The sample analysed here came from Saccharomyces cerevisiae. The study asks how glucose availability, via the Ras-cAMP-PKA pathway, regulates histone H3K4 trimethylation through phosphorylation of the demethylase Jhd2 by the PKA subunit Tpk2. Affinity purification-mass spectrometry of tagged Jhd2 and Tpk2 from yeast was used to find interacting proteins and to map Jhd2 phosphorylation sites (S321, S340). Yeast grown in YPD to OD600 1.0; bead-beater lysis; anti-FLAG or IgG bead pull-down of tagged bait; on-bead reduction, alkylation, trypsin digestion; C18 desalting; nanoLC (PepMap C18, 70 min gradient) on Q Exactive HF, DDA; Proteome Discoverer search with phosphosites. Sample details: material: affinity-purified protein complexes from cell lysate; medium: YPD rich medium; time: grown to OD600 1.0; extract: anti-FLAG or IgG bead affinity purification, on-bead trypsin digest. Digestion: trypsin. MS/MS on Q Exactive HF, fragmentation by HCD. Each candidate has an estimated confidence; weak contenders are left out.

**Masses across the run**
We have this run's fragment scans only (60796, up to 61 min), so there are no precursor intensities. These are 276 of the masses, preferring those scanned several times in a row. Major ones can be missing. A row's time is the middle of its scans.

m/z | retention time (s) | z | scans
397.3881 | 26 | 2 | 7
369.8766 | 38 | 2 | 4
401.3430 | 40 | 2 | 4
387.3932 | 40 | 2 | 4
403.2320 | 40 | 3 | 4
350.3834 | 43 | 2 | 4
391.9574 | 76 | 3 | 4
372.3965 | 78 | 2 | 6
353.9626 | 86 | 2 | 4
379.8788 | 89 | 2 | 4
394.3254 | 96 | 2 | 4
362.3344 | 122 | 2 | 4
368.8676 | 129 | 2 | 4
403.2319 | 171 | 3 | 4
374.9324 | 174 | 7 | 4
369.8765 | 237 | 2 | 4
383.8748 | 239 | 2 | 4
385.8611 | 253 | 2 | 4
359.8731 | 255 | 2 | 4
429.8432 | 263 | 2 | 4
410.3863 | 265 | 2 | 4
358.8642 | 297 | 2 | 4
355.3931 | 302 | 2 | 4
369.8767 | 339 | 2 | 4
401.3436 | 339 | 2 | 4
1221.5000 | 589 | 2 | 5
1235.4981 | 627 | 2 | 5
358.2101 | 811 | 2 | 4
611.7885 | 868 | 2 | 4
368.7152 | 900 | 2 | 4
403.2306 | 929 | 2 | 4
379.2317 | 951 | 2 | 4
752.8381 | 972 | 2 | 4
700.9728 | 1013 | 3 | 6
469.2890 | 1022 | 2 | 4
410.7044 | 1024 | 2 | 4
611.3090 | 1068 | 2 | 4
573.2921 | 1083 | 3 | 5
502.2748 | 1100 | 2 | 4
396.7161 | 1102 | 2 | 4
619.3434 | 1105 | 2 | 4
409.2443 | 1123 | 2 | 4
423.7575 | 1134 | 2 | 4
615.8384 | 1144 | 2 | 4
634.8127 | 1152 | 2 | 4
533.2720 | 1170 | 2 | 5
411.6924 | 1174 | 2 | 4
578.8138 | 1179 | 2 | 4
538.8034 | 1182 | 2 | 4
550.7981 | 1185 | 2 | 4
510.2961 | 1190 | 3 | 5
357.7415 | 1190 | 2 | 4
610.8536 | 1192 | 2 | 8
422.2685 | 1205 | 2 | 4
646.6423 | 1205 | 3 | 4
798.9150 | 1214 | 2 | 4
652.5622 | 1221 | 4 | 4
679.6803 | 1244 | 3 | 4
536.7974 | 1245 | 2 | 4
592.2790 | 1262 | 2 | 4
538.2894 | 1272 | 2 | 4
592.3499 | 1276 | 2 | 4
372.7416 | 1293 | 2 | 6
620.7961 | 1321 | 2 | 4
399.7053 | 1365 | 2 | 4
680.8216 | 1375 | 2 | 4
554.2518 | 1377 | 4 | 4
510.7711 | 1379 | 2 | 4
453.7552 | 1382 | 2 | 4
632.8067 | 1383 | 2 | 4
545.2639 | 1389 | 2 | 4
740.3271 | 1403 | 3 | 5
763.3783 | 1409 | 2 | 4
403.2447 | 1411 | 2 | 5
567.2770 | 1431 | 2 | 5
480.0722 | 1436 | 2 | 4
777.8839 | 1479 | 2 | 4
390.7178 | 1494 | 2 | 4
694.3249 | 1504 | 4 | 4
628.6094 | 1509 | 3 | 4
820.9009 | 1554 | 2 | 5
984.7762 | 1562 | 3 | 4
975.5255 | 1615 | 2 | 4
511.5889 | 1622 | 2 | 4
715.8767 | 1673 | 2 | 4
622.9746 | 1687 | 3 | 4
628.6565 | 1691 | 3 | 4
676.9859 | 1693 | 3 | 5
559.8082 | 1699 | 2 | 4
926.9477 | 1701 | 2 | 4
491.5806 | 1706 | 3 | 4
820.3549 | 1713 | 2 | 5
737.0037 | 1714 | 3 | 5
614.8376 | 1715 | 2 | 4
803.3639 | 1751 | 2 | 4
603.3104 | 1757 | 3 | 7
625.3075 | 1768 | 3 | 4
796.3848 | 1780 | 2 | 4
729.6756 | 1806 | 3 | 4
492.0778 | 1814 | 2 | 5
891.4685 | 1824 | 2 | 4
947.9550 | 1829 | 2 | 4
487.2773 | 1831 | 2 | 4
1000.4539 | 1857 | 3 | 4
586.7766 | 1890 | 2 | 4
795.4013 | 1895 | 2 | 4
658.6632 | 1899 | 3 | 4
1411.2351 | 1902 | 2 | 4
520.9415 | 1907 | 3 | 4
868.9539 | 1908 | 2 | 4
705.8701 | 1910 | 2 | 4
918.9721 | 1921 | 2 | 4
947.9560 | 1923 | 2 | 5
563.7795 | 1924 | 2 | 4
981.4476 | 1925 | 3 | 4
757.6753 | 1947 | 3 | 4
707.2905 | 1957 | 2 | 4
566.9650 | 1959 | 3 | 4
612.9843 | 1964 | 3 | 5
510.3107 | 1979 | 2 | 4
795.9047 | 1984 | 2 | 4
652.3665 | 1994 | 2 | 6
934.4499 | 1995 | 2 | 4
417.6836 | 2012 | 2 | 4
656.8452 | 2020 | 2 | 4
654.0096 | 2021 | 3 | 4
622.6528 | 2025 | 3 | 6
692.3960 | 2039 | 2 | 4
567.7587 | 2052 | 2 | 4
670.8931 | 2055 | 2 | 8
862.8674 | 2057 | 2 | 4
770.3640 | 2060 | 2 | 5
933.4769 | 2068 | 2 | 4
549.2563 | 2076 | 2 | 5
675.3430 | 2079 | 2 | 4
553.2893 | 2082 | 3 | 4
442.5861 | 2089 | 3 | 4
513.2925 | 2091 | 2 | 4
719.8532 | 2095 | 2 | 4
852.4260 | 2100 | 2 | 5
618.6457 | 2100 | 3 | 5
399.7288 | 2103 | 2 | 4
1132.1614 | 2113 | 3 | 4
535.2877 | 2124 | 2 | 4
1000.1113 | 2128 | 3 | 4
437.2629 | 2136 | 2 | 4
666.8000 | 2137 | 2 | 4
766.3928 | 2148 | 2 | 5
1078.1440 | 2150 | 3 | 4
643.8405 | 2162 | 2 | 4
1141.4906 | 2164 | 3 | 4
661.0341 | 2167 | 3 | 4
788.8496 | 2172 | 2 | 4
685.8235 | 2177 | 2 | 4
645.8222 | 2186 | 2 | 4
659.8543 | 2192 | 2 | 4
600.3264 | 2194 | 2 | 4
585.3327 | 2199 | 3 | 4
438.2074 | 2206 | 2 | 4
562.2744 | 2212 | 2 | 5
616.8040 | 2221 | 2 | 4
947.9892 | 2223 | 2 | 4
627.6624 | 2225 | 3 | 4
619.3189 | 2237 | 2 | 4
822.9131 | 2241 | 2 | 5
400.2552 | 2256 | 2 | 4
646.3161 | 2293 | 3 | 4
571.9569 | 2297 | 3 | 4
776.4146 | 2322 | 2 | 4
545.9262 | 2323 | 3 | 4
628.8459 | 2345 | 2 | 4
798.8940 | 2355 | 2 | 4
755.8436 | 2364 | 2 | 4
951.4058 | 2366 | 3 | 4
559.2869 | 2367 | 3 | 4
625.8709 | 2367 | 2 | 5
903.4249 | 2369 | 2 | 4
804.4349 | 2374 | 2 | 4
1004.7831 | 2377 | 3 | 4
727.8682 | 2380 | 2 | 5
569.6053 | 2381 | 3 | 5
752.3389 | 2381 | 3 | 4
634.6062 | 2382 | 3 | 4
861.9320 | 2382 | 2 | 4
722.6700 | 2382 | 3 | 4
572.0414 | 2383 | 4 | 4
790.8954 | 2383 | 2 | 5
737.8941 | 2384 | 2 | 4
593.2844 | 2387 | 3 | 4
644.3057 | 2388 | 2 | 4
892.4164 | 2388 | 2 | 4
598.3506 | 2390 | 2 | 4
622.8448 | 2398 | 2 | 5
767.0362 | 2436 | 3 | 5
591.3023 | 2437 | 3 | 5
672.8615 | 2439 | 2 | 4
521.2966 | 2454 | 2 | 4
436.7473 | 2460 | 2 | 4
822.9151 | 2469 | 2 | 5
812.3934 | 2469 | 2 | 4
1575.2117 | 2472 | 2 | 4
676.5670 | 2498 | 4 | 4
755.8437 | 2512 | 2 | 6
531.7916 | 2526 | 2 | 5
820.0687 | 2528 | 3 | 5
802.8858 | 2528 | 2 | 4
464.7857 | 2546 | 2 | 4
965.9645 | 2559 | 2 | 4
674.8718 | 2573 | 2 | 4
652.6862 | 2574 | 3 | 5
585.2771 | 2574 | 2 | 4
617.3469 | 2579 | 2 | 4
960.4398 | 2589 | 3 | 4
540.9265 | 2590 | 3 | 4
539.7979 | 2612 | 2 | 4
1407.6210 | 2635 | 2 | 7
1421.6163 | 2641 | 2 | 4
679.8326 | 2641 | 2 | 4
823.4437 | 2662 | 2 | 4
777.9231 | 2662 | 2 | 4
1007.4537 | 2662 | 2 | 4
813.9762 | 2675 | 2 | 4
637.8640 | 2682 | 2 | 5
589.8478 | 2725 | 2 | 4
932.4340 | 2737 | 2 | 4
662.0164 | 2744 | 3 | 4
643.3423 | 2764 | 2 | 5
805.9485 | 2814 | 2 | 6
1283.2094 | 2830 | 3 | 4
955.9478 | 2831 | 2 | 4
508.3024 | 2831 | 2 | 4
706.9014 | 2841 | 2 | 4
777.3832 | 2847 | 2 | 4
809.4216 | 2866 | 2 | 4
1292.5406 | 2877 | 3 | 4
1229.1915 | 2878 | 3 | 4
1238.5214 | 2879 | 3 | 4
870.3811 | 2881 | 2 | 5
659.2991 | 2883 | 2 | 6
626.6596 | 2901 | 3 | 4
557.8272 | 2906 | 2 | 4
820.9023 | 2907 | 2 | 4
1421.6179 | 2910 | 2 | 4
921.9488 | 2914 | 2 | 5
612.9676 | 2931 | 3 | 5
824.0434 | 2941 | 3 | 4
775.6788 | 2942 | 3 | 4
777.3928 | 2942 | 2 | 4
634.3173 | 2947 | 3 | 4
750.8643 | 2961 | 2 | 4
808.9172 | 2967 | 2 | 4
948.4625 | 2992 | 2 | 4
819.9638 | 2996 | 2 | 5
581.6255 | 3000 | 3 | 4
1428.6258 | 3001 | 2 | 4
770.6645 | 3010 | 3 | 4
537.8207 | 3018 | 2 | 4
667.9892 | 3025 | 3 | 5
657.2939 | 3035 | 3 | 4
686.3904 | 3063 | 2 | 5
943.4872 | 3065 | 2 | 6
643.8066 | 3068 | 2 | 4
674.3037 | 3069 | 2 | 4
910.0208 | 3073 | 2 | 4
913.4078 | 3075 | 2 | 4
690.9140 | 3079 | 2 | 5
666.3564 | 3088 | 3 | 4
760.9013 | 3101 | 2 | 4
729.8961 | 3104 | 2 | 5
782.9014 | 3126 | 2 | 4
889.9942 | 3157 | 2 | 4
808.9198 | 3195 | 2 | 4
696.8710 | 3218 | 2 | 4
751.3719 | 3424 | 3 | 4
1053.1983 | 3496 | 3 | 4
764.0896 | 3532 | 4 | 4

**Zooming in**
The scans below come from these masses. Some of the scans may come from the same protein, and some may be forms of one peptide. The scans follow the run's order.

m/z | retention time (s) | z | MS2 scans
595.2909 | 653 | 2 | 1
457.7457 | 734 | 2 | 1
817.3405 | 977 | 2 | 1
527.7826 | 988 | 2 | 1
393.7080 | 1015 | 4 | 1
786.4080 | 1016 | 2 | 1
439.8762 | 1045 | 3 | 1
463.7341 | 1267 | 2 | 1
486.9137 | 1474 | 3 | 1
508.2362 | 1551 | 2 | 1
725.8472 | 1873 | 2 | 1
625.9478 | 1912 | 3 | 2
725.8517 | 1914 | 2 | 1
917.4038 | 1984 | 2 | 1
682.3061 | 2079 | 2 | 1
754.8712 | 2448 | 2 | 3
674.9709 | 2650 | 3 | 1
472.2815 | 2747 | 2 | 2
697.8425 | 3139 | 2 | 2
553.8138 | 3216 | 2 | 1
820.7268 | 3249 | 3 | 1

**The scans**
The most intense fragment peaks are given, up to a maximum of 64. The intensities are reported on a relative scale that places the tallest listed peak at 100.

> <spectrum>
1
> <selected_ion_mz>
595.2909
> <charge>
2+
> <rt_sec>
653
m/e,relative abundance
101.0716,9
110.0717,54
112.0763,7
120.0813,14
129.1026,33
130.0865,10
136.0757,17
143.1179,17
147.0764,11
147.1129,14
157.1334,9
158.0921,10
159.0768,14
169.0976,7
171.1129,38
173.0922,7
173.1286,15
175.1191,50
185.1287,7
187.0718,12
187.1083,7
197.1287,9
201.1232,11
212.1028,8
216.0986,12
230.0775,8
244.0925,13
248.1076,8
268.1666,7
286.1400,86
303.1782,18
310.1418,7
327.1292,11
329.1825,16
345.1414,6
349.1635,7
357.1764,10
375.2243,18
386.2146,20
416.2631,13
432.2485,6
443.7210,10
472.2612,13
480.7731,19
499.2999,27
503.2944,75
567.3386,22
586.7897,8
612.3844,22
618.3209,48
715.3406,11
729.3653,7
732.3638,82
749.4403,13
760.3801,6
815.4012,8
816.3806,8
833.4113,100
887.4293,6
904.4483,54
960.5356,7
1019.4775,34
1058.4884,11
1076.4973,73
Peak labels:
  833.4113 y7
  286.1400 b3
  732.3638 y6
  503.2944 y4
  1076.4973 y10
  904.4483 y8
  175.1191 y1
  618.3209 y5
  171.1129 b2
  1019.4775 y9
  303.1782 y2
  143.1179 a2
  329.1825 a4
  173.1286 SL-CO internal
  159.0768 DA-CO internal
  416.2631 y3
  244.0925 GDA internal
  187.0718 DA internal
  216.0986 TN internal
  201.1232 SL internal
  715.3406 y6-NH3
  1058.4884 y10-H2O
  357.1764 b4
  158.0921 y1-NH3
  443.7210 y8-H2O²⁺
  101.0716 imm(Q)
  815.4012 y7-H2O
  230.0775 ND internal
  816.3806 y7-NH3
  173.0922 AT internal
  887.4293 y8-NH3
  345.1414 GDAT internal
Peptide candidates:
1. LGDATNDSLQR | good
Source protein: Threonine--tRNA ligase, cytoplasmic (THS1, P04801)

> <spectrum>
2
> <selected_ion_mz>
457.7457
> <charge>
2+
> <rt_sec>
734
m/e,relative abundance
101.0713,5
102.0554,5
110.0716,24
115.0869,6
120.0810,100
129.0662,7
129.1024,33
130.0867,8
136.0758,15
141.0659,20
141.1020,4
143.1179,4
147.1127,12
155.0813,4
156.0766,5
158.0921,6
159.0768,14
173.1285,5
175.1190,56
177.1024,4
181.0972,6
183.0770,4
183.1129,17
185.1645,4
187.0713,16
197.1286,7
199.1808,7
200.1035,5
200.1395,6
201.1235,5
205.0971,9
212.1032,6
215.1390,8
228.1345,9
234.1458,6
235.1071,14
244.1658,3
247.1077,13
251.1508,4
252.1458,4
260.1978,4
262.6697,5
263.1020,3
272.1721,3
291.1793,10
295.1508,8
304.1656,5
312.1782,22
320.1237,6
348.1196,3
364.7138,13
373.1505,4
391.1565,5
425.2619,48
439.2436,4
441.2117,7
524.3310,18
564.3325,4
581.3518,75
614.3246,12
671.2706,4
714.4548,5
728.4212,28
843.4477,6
Peak labels:
  120.0810 imm(F)
  581.3518 y5
  175.1190 y1
  425.2619 y3
  728.4212 y6
  110.0716 imm(H)
  312.1782 y2
  524.3310 y4
  187.0713 b2
  235.1071 DF-CO internal
  159.0768 a2
  364.7138 y6²⁺
  291.1793 y5²⁺
  205.0971 FG internal
  295.1508 y2-NH3
  843.4477 y7
  320.1237 DFG internal
  158.0921 y1-NH3
  304.1656 FGV internal
  262.6697 y4²⁺
  251.1508 IH internal
  373.1505 b4-H2O
  177.1024 FG-CO internal
  263.1020 DF internal
Peptide candidates:
1. ADFGVIHR | firm
Source protein: Threonine--tRNA ligase, cytoplasmic (THS1, P04801)

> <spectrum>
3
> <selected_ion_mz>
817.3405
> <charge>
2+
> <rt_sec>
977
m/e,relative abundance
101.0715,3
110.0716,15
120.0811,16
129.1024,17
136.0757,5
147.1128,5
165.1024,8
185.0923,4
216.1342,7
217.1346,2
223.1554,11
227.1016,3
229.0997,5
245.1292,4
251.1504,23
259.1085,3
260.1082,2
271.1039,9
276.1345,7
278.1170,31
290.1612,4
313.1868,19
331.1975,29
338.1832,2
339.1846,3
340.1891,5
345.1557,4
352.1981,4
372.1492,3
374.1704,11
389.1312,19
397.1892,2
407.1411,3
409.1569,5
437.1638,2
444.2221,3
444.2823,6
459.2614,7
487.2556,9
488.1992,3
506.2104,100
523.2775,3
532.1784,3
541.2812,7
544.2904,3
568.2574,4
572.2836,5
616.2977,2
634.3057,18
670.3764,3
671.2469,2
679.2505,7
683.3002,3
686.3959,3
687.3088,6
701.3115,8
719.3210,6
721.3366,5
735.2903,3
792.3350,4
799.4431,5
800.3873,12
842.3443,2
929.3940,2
Peak labels:
  120.0811 imm(F)
  110.0716 imm(H)
  271.1039 y2
  276.1345 b2
  679.2505 y5
  792.3350 y6
  101.0715 imm(Q)
  372.1492 y3
  735.2903 y12-NH3²⁺
  532.1784 y4
  259.1085 b2-NH3
  929.3940 y7
  842.3443 b7
Peptide candidates:
1. FQQDDAHIFC[Carbamidomethyl]THD | good
Source protein: Threonine--tRNA ligase, cytoplasmic (THS1, P04801)

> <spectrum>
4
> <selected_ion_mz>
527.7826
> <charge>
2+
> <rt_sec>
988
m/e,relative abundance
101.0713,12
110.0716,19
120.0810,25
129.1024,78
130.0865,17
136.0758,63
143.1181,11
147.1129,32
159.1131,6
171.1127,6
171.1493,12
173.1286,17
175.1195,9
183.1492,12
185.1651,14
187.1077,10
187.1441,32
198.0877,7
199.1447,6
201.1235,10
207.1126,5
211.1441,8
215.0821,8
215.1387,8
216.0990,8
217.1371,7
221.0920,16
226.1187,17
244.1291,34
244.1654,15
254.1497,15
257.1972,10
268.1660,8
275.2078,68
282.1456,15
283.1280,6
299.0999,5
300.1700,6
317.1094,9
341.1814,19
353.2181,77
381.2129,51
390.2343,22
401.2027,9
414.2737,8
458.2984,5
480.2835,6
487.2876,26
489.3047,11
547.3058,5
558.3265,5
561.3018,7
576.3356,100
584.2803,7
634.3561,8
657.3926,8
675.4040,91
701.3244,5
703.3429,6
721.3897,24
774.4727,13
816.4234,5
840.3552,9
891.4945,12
Peak labels:
  129.1024 y1-H2O
  275.2078 y2
  136.0758 imm(Y)
  147.1129 y1
  487.2876 y4
  120.0810 imm(F)
  721.3897 y6
  390.2343 y3
  341.1814 PDK internal
  130.0865 y1-NH3
  221.0920 b2
  891.4945 y8
  257.1972 y2-H2O
  634.3561 y5
Peptide candidates:
1. YGISFPDKK | firm
Source protein: Threonine--tRNA ligase, cytoplasmic (THS1, P04801)

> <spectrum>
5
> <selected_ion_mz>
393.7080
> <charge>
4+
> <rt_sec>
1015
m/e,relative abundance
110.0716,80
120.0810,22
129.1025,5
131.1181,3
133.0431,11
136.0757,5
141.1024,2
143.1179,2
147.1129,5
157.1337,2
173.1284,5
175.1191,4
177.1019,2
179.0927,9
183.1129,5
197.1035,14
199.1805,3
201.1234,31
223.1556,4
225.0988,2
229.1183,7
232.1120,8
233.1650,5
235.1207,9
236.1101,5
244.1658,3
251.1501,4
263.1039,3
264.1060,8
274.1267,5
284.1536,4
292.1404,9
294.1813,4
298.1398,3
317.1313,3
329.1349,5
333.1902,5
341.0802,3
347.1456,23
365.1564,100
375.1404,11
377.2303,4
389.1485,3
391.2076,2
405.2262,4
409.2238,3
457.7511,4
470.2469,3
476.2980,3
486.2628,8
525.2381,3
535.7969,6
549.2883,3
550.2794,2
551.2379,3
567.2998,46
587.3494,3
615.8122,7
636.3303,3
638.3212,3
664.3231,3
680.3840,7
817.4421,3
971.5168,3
Peak labels:
  110.0716 imm(H)
  567.2998 y5
  201.1234 a2
  133.0431 imm(C(cam))
  292.1404 GPH internal
  486.2628 y9²⁺
  615.8122 y11²⁺
  680.3840 y6
  229.1183 b2
  535.7969 y10²⁺
  333.1902 y3
  284.1536 y5²⁺
  175.1191 y1
  405.2262 GPHI internal
  457.7511 y8²⁺
  389.1485 DLC[Carbamidomethyl] internal
  817.4421 y7
  971.5168 y9
  470.2469 y4
  409.2238 y7²⁺
  549.2883 y5-H2O
  391.2076 VGPH internal
Peptide candidates:
1. IDLC[Carbamidomethyl]VGPHIPHTGR | firm
Source protein: Threonine--tRNA ligase, cytoplasmic (THS1, P04801)

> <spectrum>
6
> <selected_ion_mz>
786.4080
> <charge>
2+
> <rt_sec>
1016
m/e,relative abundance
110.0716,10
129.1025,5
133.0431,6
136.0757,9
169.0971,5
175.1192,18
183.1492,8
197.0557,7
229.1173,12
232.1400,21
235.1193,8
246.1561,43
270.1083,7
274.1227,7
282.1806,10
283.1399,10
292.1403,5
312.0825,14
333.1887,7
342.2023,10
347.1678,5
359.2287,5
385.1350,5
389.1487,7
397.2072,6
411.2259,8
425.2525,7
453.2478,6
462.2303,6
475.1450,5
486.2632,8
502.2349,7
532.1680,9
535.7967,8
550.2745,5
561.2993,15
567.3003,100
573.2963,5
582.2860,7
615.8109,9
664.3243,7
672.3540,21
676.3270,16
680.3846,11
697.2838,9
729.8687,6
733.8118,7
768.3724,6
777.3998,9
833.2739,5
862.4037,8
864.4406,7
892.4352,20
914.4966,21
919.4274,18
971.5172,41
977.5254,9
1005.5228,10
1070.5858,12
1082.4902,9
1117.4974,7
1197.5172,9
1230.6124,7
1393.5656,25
Same neutral mass as scan 5, in a different charge state and at about the same time. Shared peaks include that scan's y1, y3, y5, y6, y9, y9²⁺, y10²⁺ and y11²⁺.
Peak labels:
  567.3003 y5
  971.5172 y9
  232.1400 y2
  914.4966 y8
  672.3540 y12²⁺
  892.4352 b8
  175.1192 y1
  1070.5858 y10
  229.1173 b2
  680.3846 y6
  110.0716 imm(H)
  342.2023 b3
  1005.5228 b9
  977.5254 a9
  615.8109 y11²⁺
  777.3998 p-H2O²⁺
  235.1193 PH internal
  486.2632 y9²⁺
  535.7967 y10²⁺
  389.1487 DLC[Carbamidomethyl] internal
  864.4406 a8
  502.2349 b4
  274.1227 LC[Carbamidomethyl] internal
  1230.6124 y11
  333.1887 y3
  729.8687 y13²⁺
  133.0431 imm(C(cam))
  550.2745 y5-NH3
  292.1403 GPH internal
Peptide candidates:
1. IDLC[Carbamidomethyl]VGPHIPHTGR | firm
Source protein: Threonine--tRNA ligase, cytoplasmic (THS1, P04801)

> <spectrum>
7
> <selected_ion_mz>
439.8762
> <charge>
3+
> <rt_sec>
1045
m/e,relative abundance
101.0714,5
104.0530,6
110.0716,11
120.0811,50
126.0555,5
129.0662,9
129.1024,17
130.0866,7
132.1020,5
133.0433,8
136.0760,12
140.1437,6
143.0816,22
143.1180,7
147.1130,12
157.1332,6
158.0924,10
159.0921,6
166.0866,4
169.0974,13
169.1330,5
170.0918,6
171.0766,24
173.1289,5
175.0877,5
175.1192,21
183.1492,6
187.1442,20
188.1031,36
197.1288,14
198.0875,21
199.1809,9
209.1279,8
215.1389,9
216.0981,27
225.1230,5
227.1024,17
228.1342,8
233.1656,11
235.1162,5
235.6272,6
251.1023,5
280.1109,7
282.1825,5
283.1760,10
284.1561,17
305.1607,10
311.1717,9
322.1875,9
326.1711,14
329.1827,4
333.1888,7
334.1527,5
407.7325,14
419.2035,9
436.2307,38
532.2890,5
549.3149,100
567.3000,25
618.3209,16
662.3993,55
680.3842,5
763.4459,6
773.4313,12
Peak labels:
  120.0811 imm(F)
  567.3000 y5
  175.1192 y1
  284.1561 y5²⁺
  110.0716 imm(H)
  158.0924 y1-NH3
  133.0433 imm(C(cam))
  333.1888 y3
  235.6272 y4²⁺
  159.0921 imm(W)
  680.3842 y6
Peptide candidates:
1. GSC[Carbamidomethyl]FWLPHGTR | fair
Source protein: Threonine--tRNA ligase, cytoplasmic (THS1, P04801), if the peptide is right

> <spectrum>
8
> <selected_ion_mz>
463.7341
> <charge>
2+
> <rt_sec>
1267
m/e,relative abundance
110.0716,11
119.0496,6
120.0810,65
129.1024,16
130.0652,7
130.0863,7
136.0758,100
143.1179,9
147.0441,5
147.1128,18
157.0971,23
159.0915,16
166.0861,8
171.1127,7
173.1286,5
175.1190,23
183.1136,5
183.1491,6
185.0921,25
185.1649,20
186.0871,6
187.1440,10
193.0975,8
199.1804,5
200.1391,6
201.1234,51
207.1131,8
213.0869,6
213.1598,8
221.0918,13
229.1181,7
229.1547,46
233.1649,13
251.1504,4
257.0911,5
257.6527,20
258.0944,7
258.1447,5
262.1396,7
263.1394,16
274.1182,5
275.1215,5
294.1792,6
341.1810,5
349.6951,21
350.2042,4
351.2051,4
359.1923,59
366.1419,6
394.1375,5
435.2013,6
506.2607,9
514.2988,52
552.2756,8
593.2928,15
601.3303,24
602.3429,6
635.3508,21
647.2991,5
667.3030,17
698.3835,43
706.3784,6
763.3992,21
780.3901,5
Against scan 4, the neutral mass is about 128.10 Da lighter. Recurring here: that scan's b2 and y1. Moved by the same mass: scan 4's y3 to 262.1396 (y2 here), y4 to 359.1923 (y3 here), y5 to 506.2607 (y4 here), y6 to 593.2928 (y5 here), y8 to 763.3992 (y7 here).
Peak labels:
  136.0758 imm(Y)
  120.0810 imm(F)
  359.1923 y3
  763.3992 y7
  147.1128 y1
  129.1024 y1-H2O
  593.2928 y5
  221.0918 b2
  506.2607 y4
  193.0975 a2
  262.1396 y2
  130.0863 y1-NH3
  706.3784 y6
  341.1810 y3-H2O
  258.1447 GIS internal
Peptide candidates:
1. YGISFPDK | firm
Source protein: Threonine--tRNA ligase, cytoplasmic (THS1, P04801)

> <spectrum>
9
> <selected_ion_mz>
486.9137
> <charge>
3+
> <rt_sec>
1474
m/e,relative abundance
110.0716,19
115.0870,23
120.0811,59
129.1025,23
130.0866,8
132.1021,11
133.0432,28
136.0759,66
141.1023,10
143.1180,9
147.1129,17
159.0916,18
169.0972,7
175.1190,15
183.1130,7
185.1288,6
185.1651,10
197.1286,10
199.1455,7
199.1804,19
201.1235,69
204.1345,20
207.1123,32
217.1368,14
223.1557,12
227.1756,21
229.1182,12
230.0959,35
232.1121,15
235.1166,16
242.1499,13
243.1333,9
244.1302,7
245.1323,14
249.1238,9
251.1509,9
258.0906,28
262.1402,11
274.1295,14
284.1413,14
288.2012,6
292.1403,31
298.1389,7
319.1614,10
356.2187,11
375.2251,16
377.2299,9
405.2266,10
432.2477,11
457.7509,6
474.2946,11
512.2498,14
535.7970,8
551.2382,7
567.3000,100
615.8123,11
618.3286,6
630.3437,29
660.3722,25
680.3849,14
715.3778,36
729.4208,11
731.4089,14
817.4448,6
Against scan 6, the neutral mass is about 113.08 Da lighter. Shared peaks include scan 6's y1, y5, y6, y10²⁺ and y11²⁺. Moved by the same mass: that scan's b3 to 229.1182 (b2 here).
Peak labels:
  567.3000 y5
  201.1235 a2
  292.1403 GPH internal
  133.0432 imm(C(cam))
  110.0716 imm(H)
  175.1190 y1
  680.3849 y6
  229.1182 b2
  615.8123 y11²⁺
  405.2266 GPHI internal
  535.7970 y10²⁺
  817.4448 y7
  457.7509 y8²⁺
Peptide candidates:
1. DLC[Carbamidomethyl]VGPHIPHTGR | firm
Source protein: Threonine--tRNA ligase, cytoplasmic (THS1, P04801)

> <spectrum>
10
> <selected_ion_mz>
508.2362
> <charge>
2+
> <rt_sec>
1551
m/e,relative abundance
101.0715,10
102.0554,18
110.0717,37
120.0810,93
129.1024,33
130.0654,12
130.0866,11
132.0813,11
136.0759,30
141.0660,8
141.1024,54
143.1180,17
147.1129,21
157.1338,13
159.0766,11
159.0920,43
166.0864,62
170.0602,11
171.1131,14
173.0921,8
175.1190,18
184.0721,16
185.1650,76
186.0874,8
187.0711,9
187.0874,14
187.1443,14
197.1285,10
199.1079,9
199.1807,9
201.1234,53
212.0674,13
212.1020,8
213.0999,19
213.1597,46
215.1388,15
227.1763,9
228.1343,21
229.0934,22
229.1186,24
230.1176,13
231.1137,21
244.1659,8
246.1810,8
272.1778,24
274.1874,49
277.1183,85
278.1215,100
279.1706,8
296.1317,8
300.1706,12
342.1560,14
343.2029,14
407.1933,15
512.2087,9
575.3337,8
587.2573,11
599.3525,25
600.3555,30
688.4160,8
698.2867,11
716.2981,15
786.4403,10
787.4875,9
Peak labels:
  159.0920 imm(W)
  110.0717 imm(H)
  272.1778 a2
  102.0554 imm(E)
  716.2981 y6
  187.0874 y1-H2O
  342.1560 y2
  300.1706 b2
  698.2867 y6-H2O
  587.2573 y5
Peptide candidates:
1. LWETSGHW | tentative
Source protein: Threonine--tRNA ligase, cytoplasmic (THS1, P04801), if the peptide is right

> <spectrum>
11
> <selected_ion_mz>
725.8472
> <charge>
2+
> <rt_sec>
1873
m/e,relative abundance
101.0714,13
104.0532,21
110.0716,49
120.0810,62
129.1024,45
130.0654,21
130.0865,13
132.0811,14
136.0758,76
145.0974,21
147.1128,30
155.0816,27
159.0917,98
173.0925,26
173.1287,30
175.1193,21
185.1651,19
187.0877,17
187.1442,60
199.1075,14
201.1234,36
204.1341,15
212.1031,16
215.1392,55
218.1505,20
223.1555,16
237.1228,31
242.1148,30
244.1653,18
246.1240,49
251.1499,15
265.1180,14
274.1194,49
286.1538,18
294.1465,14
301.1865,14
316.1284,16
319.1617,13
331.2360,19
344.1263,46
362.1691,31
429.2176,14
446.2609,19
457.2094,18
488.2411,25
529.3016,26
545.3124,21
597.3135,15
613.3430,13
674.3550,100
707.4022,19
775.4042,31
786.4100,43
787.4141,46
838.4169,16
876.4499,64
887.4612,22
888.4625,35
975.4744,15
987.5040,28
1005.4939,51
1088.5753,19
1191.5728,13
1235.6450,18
Peak labels:
  674.3550 y6
  159.0917 imm(W)
  876.4499 y8
  1005.4939 y9
  344.1263 PMD internal
  129.1024 y1-H2O
  201.1234 y2-NH3
  775.4042 y7
  147.1128 y1
  242.1148 b3-H2O
  155.0816 b2-H2O
  173.0925 b2
  104.0532 imm(M)
  145.0974 a2
  218.1505 y2
  331.2360 y3
  446.2609 y4
  457.2094 PMDI internal
  130.0865 y1-NH3
  1191.5728 y10
Peptide candidates:
1. ATSWETTPMDIAK | firm
Source protein: Threonine--tRNA ligase, cytoplasmic (THS1, P04801)

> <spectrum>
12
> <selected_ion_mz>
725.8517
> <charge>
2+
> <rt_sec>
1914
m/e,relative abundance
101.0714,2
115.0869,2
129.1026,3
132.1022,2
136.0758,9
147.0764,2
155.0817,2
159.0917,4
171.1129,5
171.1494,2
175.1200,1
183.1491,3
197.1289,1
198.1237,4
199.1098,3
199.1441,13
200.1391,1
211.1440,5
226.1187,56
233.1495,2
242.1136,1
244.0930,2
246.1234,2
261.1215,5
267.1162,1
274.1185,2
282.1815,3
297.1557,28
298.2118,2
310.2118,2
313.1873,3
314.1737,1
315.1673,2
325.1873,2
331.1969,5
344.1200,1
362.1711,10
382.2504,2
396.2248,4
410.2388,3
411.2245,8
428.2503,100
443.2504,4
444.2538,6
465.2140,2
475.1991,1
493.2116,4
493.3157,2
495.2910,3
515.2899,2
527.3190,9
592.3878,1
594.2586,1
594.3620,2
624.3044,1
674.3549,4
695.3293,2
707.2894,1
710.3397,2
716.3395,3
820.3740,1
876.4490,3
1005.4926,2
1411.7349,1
Peak labels:
  428.2503 y4-H2O
  159.0917 imm(W)
  674.3549 y6
  129.1026 y1-H2O
  876.4490 y8
  1005.4926 y9
  155.0817 b2-H2O
  200.1391 y2-H2O
  242.1136 b3-H2O
Peptide candidates:
1. ATSWETTPMDIAK | tentative
Source protein: Threonine--tRNA ligase, cytoplasmic (THS1, P04801), if the peptide is right

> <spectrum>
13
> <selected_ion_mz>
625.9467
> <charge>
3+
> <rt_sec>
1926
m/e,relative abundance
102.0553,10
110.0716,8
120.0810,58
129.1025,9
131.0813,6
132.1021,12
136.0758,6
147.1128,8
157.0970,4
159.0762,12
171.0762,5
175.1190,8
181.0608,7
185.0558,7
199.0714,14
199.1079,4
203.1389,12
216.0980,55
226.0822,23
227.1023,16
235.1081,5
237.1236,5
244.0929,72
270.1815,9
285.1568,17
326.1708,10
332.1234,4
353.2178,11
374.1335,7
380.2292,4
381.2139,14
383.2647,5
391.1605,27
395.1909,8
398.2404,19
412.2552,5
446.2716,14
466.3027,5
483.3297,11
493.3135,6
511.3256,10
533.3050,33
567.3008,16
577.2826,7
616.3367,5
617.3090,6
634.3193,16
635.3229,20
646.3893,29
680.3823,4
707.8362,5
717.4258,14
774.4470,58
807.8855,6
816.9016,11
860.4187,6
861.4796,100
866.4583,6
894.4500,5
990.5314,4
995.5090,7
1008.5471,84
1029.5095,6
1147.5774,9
Peak labels:
  244.0929 b2
  120.0810 imm(F)
  216.0980 a2
  226.0822 b2-H2O
  567.3008 y5
  102.0553 imm(E)
  110.0716 imm(H)
  175.1190 y1
  866.4583 y7
  707.8362 y12²⁺
  680.3823 y6
Peptide candidates:
1. NEMSPGSC[Carbamidomethyl]FWLPHGTR | good
Source protein: Threonine--tRNA ligase, cytoplasmic (THS1, P04801)

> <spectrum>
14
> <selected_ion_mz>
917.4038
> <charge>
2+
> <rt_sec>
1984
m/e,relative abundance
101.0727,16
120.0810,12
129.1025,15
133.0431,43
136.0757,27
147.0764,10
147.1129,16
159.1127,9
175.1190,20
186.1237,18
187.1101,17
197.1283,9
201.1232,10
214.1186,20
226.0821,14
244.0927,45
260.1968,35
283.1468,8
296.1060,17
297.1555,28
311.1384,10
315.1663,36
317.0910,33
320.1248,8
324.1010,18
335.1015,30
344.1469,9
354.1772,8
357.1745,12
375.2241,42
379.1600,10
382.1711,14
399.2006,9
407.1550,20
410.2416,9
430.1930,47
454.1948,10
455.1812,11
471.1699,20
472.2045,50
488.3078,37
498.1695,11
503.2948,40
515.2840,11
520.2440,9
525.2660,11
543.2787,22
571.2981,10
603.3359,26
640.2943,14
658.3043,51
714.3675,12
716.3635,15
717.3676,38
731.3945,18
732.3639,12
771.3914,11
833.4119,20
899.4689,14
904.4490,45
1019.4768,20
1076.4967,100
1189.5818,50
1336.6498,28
Relative to scan 1, the neutral mass is about 644.23 Da heavier. The peaks in common include that scan's y1, y4, y6, y7, y8, y9 and y10.
Peak labels:
  1076.4967 y10
  1189.5818 y11
  430.1930 NDSL internal
  244.0927 GDA internal
  904.4490 y8
  133.0431 imm(C(cam))
  503.2948 y4
  317.0910 b3-H2O
  335.1015 b3
  1336.6498 y12
  136.0757 imm(Y)
  833.4119 y7
  175.1190 y1
  471.1699 C[Carbamidomethyl]YF internal
  1019.4768 y9
  732.3639 y6
  120.0810 imm(F)
  357.1745 LGDA internal
  498.1695 b4
  147.0764 a2
Peptide candidates:
1. SSC[Carbamidomethyl]YFLGDATNDSLQR | firm
Source protein: Threonine--tRNA ligase, cytoplasmic (THS1, P04801)

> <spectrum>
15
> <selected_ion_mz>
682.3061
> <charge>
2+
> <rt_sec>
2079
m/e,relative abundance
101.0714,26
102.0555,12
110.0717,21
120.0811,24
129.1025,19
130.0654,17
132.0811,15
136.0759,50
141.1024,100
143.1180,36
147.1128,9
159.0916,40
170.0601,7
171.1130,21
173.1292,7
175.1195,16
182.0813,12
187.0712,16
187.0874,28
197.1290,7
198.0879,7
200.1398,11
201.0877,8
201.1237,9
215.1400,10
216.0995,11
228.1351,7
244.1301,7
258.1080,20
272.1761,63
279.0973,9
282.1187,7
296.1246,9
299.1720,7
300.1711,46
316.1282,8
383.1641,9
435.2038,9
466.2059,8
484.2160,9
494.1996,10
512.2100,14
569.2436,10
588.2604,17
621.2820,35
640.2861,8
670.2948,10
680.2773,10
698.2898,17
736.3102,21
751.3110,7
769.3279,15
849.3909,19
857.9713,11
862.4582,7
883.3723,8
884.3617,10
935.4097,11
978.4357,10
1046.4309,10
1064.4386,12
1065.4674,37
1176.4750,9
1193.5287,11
Peak labels:
  272.1761 a2
  136.0759 imm(Y)
  300.1711 b2
  159.0916 imm(W)
  110.0717 imm(H)
  1064.4386 y9
  102.0555 imm(E)
  182.0813 y1
  935.4097 y8
  1046.4309 y9-H2O
  296.1246 y2
  279.0973 y2-NH3
  282.1187 SGH internal
Peptide candidates:
1. LWETSGHWANY | tentative
Source protein: Threonine--tRNA ligase, cytoplasmic (THS1, P04801), if the peptide is right

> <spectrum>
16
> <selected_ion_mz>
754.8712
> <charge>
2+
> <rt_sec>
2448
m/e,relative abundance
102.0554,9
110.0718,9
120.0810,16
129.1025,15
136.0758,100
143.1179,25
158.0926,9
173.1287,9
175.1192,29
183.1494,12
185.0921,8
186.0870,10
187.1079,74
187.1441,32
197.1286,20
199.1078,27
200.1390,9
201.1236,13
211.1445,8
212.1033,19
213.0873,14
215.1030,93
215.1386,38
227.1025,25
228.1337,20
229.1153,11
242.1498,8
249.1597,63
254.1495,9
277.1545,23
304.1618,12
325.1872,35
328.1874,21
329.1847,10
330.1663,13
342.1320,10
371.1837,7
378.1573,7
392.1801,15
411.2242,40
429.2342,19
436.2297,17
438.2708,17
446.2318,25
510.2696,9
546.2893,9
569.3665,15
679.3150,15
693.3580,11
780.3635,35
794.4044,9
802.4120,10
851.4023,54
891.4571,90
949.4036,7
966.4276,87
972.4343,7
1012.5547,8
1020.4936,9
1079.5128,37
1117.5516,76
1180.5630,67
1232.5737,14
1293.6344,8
Peak labels:
  136.0758 imm(Y)
  891.4571 y7
  1117.5516 y9
  249.1597 a2
  175.1192 y1
  446.2318 y7²⁺
  277.1545 b2
  120.0810 imm(F)
  392.1801 b3
  1232.5737 y10
  304.1618 y2
  693.3580 y5
  342.1320 DPE internal
  102.0554 imm(E)
  794.4044 y6
  1020.4936 y8
  158.0926 y1-NH3
  546.2893 y4
Peptide candidates:
1. YLDPEPTFIEER | good
Source protein: Threonine--tRNA ligase, cytoplasmic (THS1, P04801)

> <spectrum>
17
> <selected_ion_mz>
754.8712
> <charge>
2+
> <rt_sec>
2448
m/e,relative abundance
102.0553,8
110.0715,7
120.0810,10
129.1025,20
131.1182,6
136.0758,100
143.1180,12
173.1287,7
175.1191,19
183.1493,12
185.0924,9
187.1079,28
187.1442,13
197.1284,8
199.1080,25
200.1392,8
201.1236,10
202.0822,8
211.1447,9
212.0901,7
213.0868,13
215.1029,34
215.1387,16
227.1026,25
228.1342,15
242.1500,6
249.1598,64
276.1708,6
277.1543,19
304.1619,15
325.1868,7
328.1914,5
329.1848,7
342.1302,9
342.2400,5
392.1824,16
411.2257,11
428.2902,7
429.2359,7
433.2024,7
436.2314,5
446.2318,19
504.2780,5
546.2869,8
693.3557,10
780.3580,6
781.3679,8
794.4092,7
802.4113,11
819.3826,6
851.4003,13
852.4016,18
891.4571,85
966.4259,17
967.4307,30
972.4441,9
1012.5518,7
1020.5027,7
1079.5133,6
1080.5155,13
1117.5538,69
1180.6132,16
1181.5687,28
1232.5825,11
The same precursor as scan 16 and at about the same time. Shared peaks include that scan's y4, y5, y6, y7, y7²⁺, y8, y9 and y10.
Peak labels:
  136.0758 imm(Y)
  891.4571 y7
  1117.5538 y9
  249.1598 a2
  199.1080 PT internal
  227.1026 PE internal
  175.1191 y1
  446.2318 y7²⁺
  277.1543 b2
  392.1824 b3
  304.1619 y2
  213.0868 DP internal
  1232.5825 y10
  120.0810 imm(F)
  693.3557 y5
  185.0924 DP-CO internal
  342.1302 DPE internal
  546.2869 y4
  102.0553 imm(E)
  794.4092 y6
  1020.5027 y8
  433.2024 y3
Peptide candidates:
1. YLDPEPTFIEER | good
Source protein: Threonine--tRNA ligase, cytoplasmic (THS1, P04801)

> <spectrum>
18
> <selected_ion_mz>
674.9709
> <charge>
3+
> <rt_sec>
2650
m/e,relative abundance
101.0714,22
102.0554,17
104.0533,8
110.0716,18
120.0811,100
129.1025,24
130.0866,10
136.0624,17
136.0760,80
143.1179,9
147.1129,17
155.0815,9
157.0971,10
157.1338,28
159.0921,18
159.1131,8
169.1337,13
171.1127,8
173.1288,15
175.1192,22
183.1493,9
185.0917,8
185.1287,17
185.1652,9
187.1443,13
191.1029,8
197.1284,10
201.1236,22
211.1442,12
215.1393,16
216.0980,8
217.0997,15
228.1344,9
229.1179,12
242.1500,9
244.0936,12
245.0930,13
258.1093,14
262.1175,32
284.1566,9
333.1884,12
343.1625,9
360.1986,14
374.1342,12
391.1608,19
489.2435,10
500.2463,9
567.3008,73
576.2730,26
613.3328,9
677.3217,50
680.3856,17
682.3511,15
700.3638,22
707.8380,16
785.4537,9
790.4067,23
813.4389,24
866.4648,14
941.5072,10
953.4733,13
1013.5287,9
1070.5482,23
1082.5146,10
Relative to scan 13, the neutral mass is about 147.07 Da heavier. Recurring here: that scan's y1, y5, y6, y7 and y12²⁺. Shifted by that mass: that scan's b2 to 391.1608 (b3 here).
Peak labels:
  120.0811 imm(F)
  567.3008 y5
  262.1175 b2
  175.1192 y1
  391.1608 b3
  110.0716 imm(H)
  159.0921 imm(W)
  680.3856 y6
  102.0554 imm(E)
  707.8380 y12²⁺
  866.4648 y7
  245.0930 b2-NH3
  333.1884 y3
  374.1342 b3-NH3
  284.1566 y5²⁺
  1013.5287 y8
  104.0533 imm(M)
Peptide candidates:
1. FNEMSPGSC[Carbamidomethyl]FWLPHGTR | firm
Source protein: Threonine--tRNA ligase, cytoplasmic (THS1, P04801)

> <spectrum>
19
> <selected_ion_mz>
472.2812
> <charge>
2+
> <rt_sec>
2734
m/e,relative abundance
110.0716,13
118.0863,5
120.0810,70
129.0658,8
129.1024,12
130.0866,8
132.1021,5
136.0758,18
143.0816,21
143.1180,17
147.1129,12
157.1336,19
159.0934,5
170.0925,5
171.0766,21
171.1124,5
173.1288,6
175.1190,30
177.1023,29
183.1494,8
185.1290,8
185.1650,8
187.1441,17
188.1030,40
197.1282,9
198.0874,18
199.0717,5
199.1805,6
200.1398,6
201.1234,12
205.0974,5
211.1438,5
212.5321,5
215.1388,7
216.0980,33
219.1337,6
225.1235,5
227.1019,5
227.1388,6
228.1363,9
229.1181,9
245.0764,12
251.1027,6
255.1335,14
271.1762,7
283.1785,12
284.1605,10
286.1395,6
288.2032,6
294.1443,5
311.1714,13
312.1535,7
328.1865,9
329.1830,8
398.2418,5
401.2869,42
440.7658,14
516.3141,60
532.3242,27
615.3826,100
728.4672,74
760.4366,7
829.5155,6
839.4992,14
Peak labels:
  615.3826 y5
  728.4672 y6
  516.3141 y4
  401.2869 y3
  188.1030 a2
  216.0980 b2
  175.1190 y1
  198.0874 b2-H2O
  187.1441 TL-CO internal
  311.1714 b3-H2O
  201.1234 DL-CO internal
  328.1865 LVD internal
  197.1282 TL-H2O internal
  229.1181 DL internal
  329.1830 b3
  215.1388 TL internal
  271.1762 y2-NH3
  312.1535 b3-NH3
  288.2032 y2
  829.5155 y7
  199.0717 b2-NH3
Peptide candidates:
1. NTLVDLLR | firm
Source protein: Threonine--tRNA ligase, cytoplasmic (THS1, P04801)

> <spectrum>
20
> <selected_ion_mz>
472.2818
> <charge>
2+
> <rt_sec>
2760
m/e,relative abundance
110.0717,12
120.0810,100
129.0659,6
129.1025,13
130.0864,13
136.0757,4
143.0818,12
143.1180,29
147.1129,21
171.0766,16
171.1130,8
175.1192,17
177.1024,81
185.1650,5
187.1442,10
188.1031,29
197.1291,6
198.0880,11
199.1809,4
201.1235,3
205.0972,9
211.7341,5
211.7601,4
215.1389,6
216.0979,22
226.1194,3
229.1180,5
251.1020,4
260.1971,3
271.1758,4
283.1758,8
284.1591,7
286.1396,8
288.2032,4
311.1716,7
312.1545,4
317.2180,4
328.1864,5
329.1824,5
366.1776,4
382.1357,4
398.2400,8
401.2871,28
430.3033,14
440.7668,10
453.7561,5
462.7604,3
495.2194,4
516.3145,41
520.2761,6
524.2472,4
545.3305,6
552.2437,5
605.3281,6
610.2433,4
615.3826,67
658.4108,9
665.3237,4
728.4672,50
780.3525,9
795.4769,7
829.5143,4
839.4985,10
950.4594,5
Same precursor as scan 19 and at about the same time. Shared peaks include that scan's b3, y1, y2, y3, y4, y5, y6 and y7.
Peak labels:
  615.3826 y5
  728.4672 y6
  516.3145 y4
  188.1031 a2
  401.2871 y3
  216.0979 b2
  175.1192 y1
  198.0880 b2-H2O
  311.1716 b3-H2O
  328.1864 LVD internal
  329.1824 b3
  829.5143 y7
  312.1545 b3-NH3
  288.2032 y2
  271.1758 y2-NH3
Peptide candidates:
1. NTLVDLLR | firm
Source protein: Threonine--tRNA ligase, cytoplasmic (THS1, P04801)

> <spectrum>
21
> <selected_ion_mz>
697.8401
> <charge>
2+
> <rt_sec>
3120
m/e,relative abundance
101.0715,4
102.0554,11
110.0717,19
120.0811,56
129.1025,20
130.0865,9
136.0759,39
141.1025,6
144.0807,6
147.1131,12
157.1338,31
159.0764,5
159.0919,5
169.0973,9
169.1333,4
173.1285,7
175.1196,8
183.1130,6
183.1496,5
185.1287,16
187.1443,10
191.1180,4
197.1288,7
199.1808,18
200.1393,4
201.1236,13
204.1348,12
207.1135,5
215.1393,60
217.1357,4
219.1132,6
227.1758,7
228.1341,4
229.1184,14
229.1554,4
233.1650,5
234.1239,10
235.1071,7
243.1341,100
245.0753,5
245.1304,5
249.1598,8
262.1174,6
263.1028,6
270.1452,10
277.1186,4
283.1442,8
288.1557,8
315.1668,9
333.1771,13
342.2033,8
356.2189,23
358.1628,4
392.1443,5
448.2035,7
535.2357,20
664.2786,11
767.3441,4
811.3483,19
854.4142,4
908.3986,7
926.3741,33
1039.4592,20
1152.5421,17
Peak labels:
  243.1341 b2
  215.1393 a2
  120.0811 imm(F)
  926.3741 y8
  356.2189 b3
  1039.4592 y9
  535.2357 y5
  129.1025 y1-H2O
  811.3483 y7
  199.1808 LL-CO internal
  1152.5421 y10
  229.1184 LD internal
  201.1236 LD-CO internal
  333.1771 y3
  147.1131 y1
  204.1348 y2
  664.2786 y6
  102.0554 imm(E)
  315.1668 y3-H2O
  130.0865 y1-NH3
  342.2033 LLD internal
  448.2035 y4
  227.1758 LL internal
  235.1071 DF-CO internal
  263.1028 DF internal
  245.0753 DE internal
  392.1443 DFE internal
  277.1186 FE internal
Peptide candidates:
1. LELLDFESDEGK | firm
Source protein: Threonine--tRNA ligase, cytoplasmic (THS1, P04801)

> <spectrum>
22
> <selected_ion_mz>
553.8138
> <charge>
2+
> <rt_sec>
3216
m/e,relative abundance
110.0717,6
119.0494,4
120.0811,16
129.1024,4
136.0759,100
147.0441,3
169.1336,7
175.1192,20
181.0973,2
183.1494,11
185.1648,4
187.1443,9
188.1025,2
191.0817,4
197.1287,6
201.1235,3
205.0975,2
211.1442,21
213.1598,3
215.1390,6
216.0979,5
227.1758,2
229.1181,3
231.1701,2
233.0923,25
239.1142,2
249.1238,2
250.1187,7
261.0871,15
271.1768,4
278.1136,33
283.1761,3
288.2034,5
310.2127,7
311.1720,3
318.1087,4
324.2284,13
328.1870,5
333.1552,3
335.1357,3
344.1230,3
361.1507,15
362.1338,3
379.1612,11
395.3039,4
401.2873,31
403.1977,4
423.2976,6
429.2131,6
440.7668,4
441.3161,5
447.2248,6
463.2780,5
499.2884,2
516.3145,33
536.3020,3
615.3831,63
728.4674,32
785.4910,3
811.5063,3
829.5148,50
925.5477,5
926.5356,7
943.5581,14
Compared with scan 20, the neutral mass is about 163.06 Da heavier. The peaks in common include that scan's y1, y2, y3, y4, y5, y6 and y7. Moved by the same mass: that scan's b2 to 379.1612 (b3 here).
Peak labels:
  136.0759 imm(Y)
  615.3831 y5
  829.5148 y7
  278.1136 b2
  516.3145 y4
  728.4674 y6
  401.2873 y3
  175.1192 y1
  361.1507 b3-H2O
  261.0871 b2-NH3
  943.5581 y8
  379.1612 b3
  187.1443 TL-CO internal
  926.5356 y8-NH3
  250.1187 a2
  215.1390 TL internal
  197.1287 TL-H2O internal
  463.2780 y8-H2O²⁺
  288.2034 y2
  925.5477 y8-H2O
  328.1870 LVD internal
  216.0979 NT internal
  271.1768 y2-NH3
  185.1648 LV-CO internal
  811.5063 y7-H2O
  362.1338 b3-NH3
  213.1598 LV internal
  229.1181 DL internal
  201.1235 DL-CO internal
  188.1025 NT-CO internal
  499.2884 y4-NH3
  227.1758 LL internal
Peptide candidates:
1. YNTLVDLLR | firm
Source protein: Threonine--tRNA ligase, cytoplasmic (THS1, P04801)

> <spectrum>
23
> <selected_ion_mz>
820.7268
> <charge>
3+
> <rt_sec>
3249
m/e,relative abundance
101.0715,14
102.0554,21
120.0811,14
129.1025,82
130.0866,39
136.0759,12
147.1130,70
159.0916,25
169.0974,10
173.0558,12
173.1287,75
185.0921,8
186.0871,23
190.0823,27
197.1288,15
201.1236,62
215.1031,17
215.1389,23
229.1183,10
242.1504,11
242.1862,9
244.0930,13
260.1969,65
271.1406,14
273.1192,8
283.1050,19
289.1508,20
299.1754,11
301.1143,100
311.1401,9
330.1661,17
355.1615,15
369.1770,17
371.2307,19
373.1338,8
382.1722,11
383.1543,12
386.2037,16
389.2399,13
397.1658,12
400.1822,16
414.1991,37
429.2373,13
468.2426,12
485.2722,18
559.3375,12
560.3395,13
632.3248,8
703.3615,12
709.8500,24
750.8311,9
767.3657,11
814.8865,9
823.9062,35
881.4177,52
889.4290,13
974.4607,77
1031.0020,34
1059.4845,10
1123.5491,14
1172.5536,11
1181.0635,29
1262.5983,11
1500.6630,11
Peak labels:
  301.1143 N[Deamidated]GQ internal
  129.1025 y1-H2O
  974.4607 y16²⁺
  147.1130 y1
  260.1969 y2
  201.1236 DL-CO internal
  881.4177 y15²⁺
  130.0866 y1-NH3
  414.1991 N[Deamidated]GQL internal
  823.9062 y14²⁺
  1031.0020 y17²⁺
  1181.0635 y20²⁺
  159.0916 imm(W)
  709.8500 y12²⁺
  186.0871 GQ internal
  102.0554 imm(E)
  371.2307 y3-H2O
  215.1031 b2
  400.1822 b4
  120.0811 imm(F)
  101.0715 imm(Q)
  1123.5491 y19²⁺
  244.0930 NE internal
  389.2399 y3
  889.4290 y8
  173.0558 N[Deamidated]G internal
  383.1543 b4-NH3
  703.3615 y6
  1262.5983 y11
  242.1504 QL internal
  767.3657 y13²⁺
  382.1722 b4-H2O
  1172.5536 y20-NH3²⁺
  229.1183 DL internal
  814.8865 b14²⁺
  242.1862 y2-H2O
  373.1338 NEE internal
  632.3248 y5
Peptide candidates:
1. VN[Deamidated]GQLWDLDRPFEGEANEEIK | firm
Source protein: Threonine--tRNA ligase, cytoplasmic (THS1, P04801)

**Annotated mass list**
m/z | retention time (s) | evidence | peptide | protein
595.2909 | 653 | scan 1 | LGDATNDSLQR | THS1
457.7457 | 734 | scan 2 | ADFGVIHR | THS1
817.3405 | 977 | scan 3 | FQQDDAHIFC[Carbamidomethyl]THD | THS1
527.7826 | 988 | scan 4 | YGISFPDKK | THS1
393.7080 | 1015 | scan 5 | IDLC[Carbamidomethyl]VGPHIPHTGR | THS1
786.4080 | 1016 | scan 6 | IDLC[Carbamidomethyl]VGPHIPHTGR | THS1
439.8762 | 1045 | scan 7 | GSC[Carbamidomethyl]FWLPHGTR (uncertain) | THS1, if the peptide is right
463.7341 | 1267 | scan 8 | YGISFPDK | THS1
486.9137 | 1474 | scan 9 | DLC[Carbamidomethyl]VGPHIPHTGR | THS1
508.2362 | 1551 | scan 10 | LWETSGHW (only a guess) | THS1, if the peptide is right
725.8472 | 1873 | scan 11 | ATSWETTPMDIAK | THS1
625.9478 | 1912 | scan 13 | NEMSPGSC[Carbamidomethyl]FWLPHGTR | THS1
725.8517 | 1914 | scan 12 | ATSWETTPMDIAK (only a guess) | THS1, if the peptide is right
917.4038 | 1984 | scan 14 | SSC[Carbamidomethyl]YFLGDATNDSLQR | THS1
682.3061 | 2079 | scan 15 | LWETSGHWANY (uncertain) | THS1, if the peptide is right
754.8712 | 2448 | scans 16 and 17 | YLDPEPTFIEER | THS1
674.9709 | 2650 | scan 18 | FNEMSPGSC[Carbamidomethyl]FWLPHGTR | THS1
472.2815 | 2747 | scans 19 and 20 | NTLVDLLR | THS1
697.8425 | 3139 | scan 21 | LELLDFESDEGK | THS1
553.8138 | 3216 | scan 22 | YNTLVDLLR | THS1
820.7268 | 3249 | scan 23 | VN[Deamidated]GQLWDLDRPFEGEANEEIK | THS1

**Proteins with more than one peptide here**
- Scans 1, 2, 3, 4, 5, 6, 8, 9, 11, 13, 14, 16, 17, 18, 19, 20, 21, 22 and 23: 16 peptides of Threonine--tRNA ligase, cytoplasmic (THS1, P04801). These scans cover residues 41-52, 87-99, 114-146, 265-278, 288-303, 305-313, 342-358, 360-368, 442-449 and 465-477 of its 734 residues. Scans 7, 10, 12 and 15 may belong here too.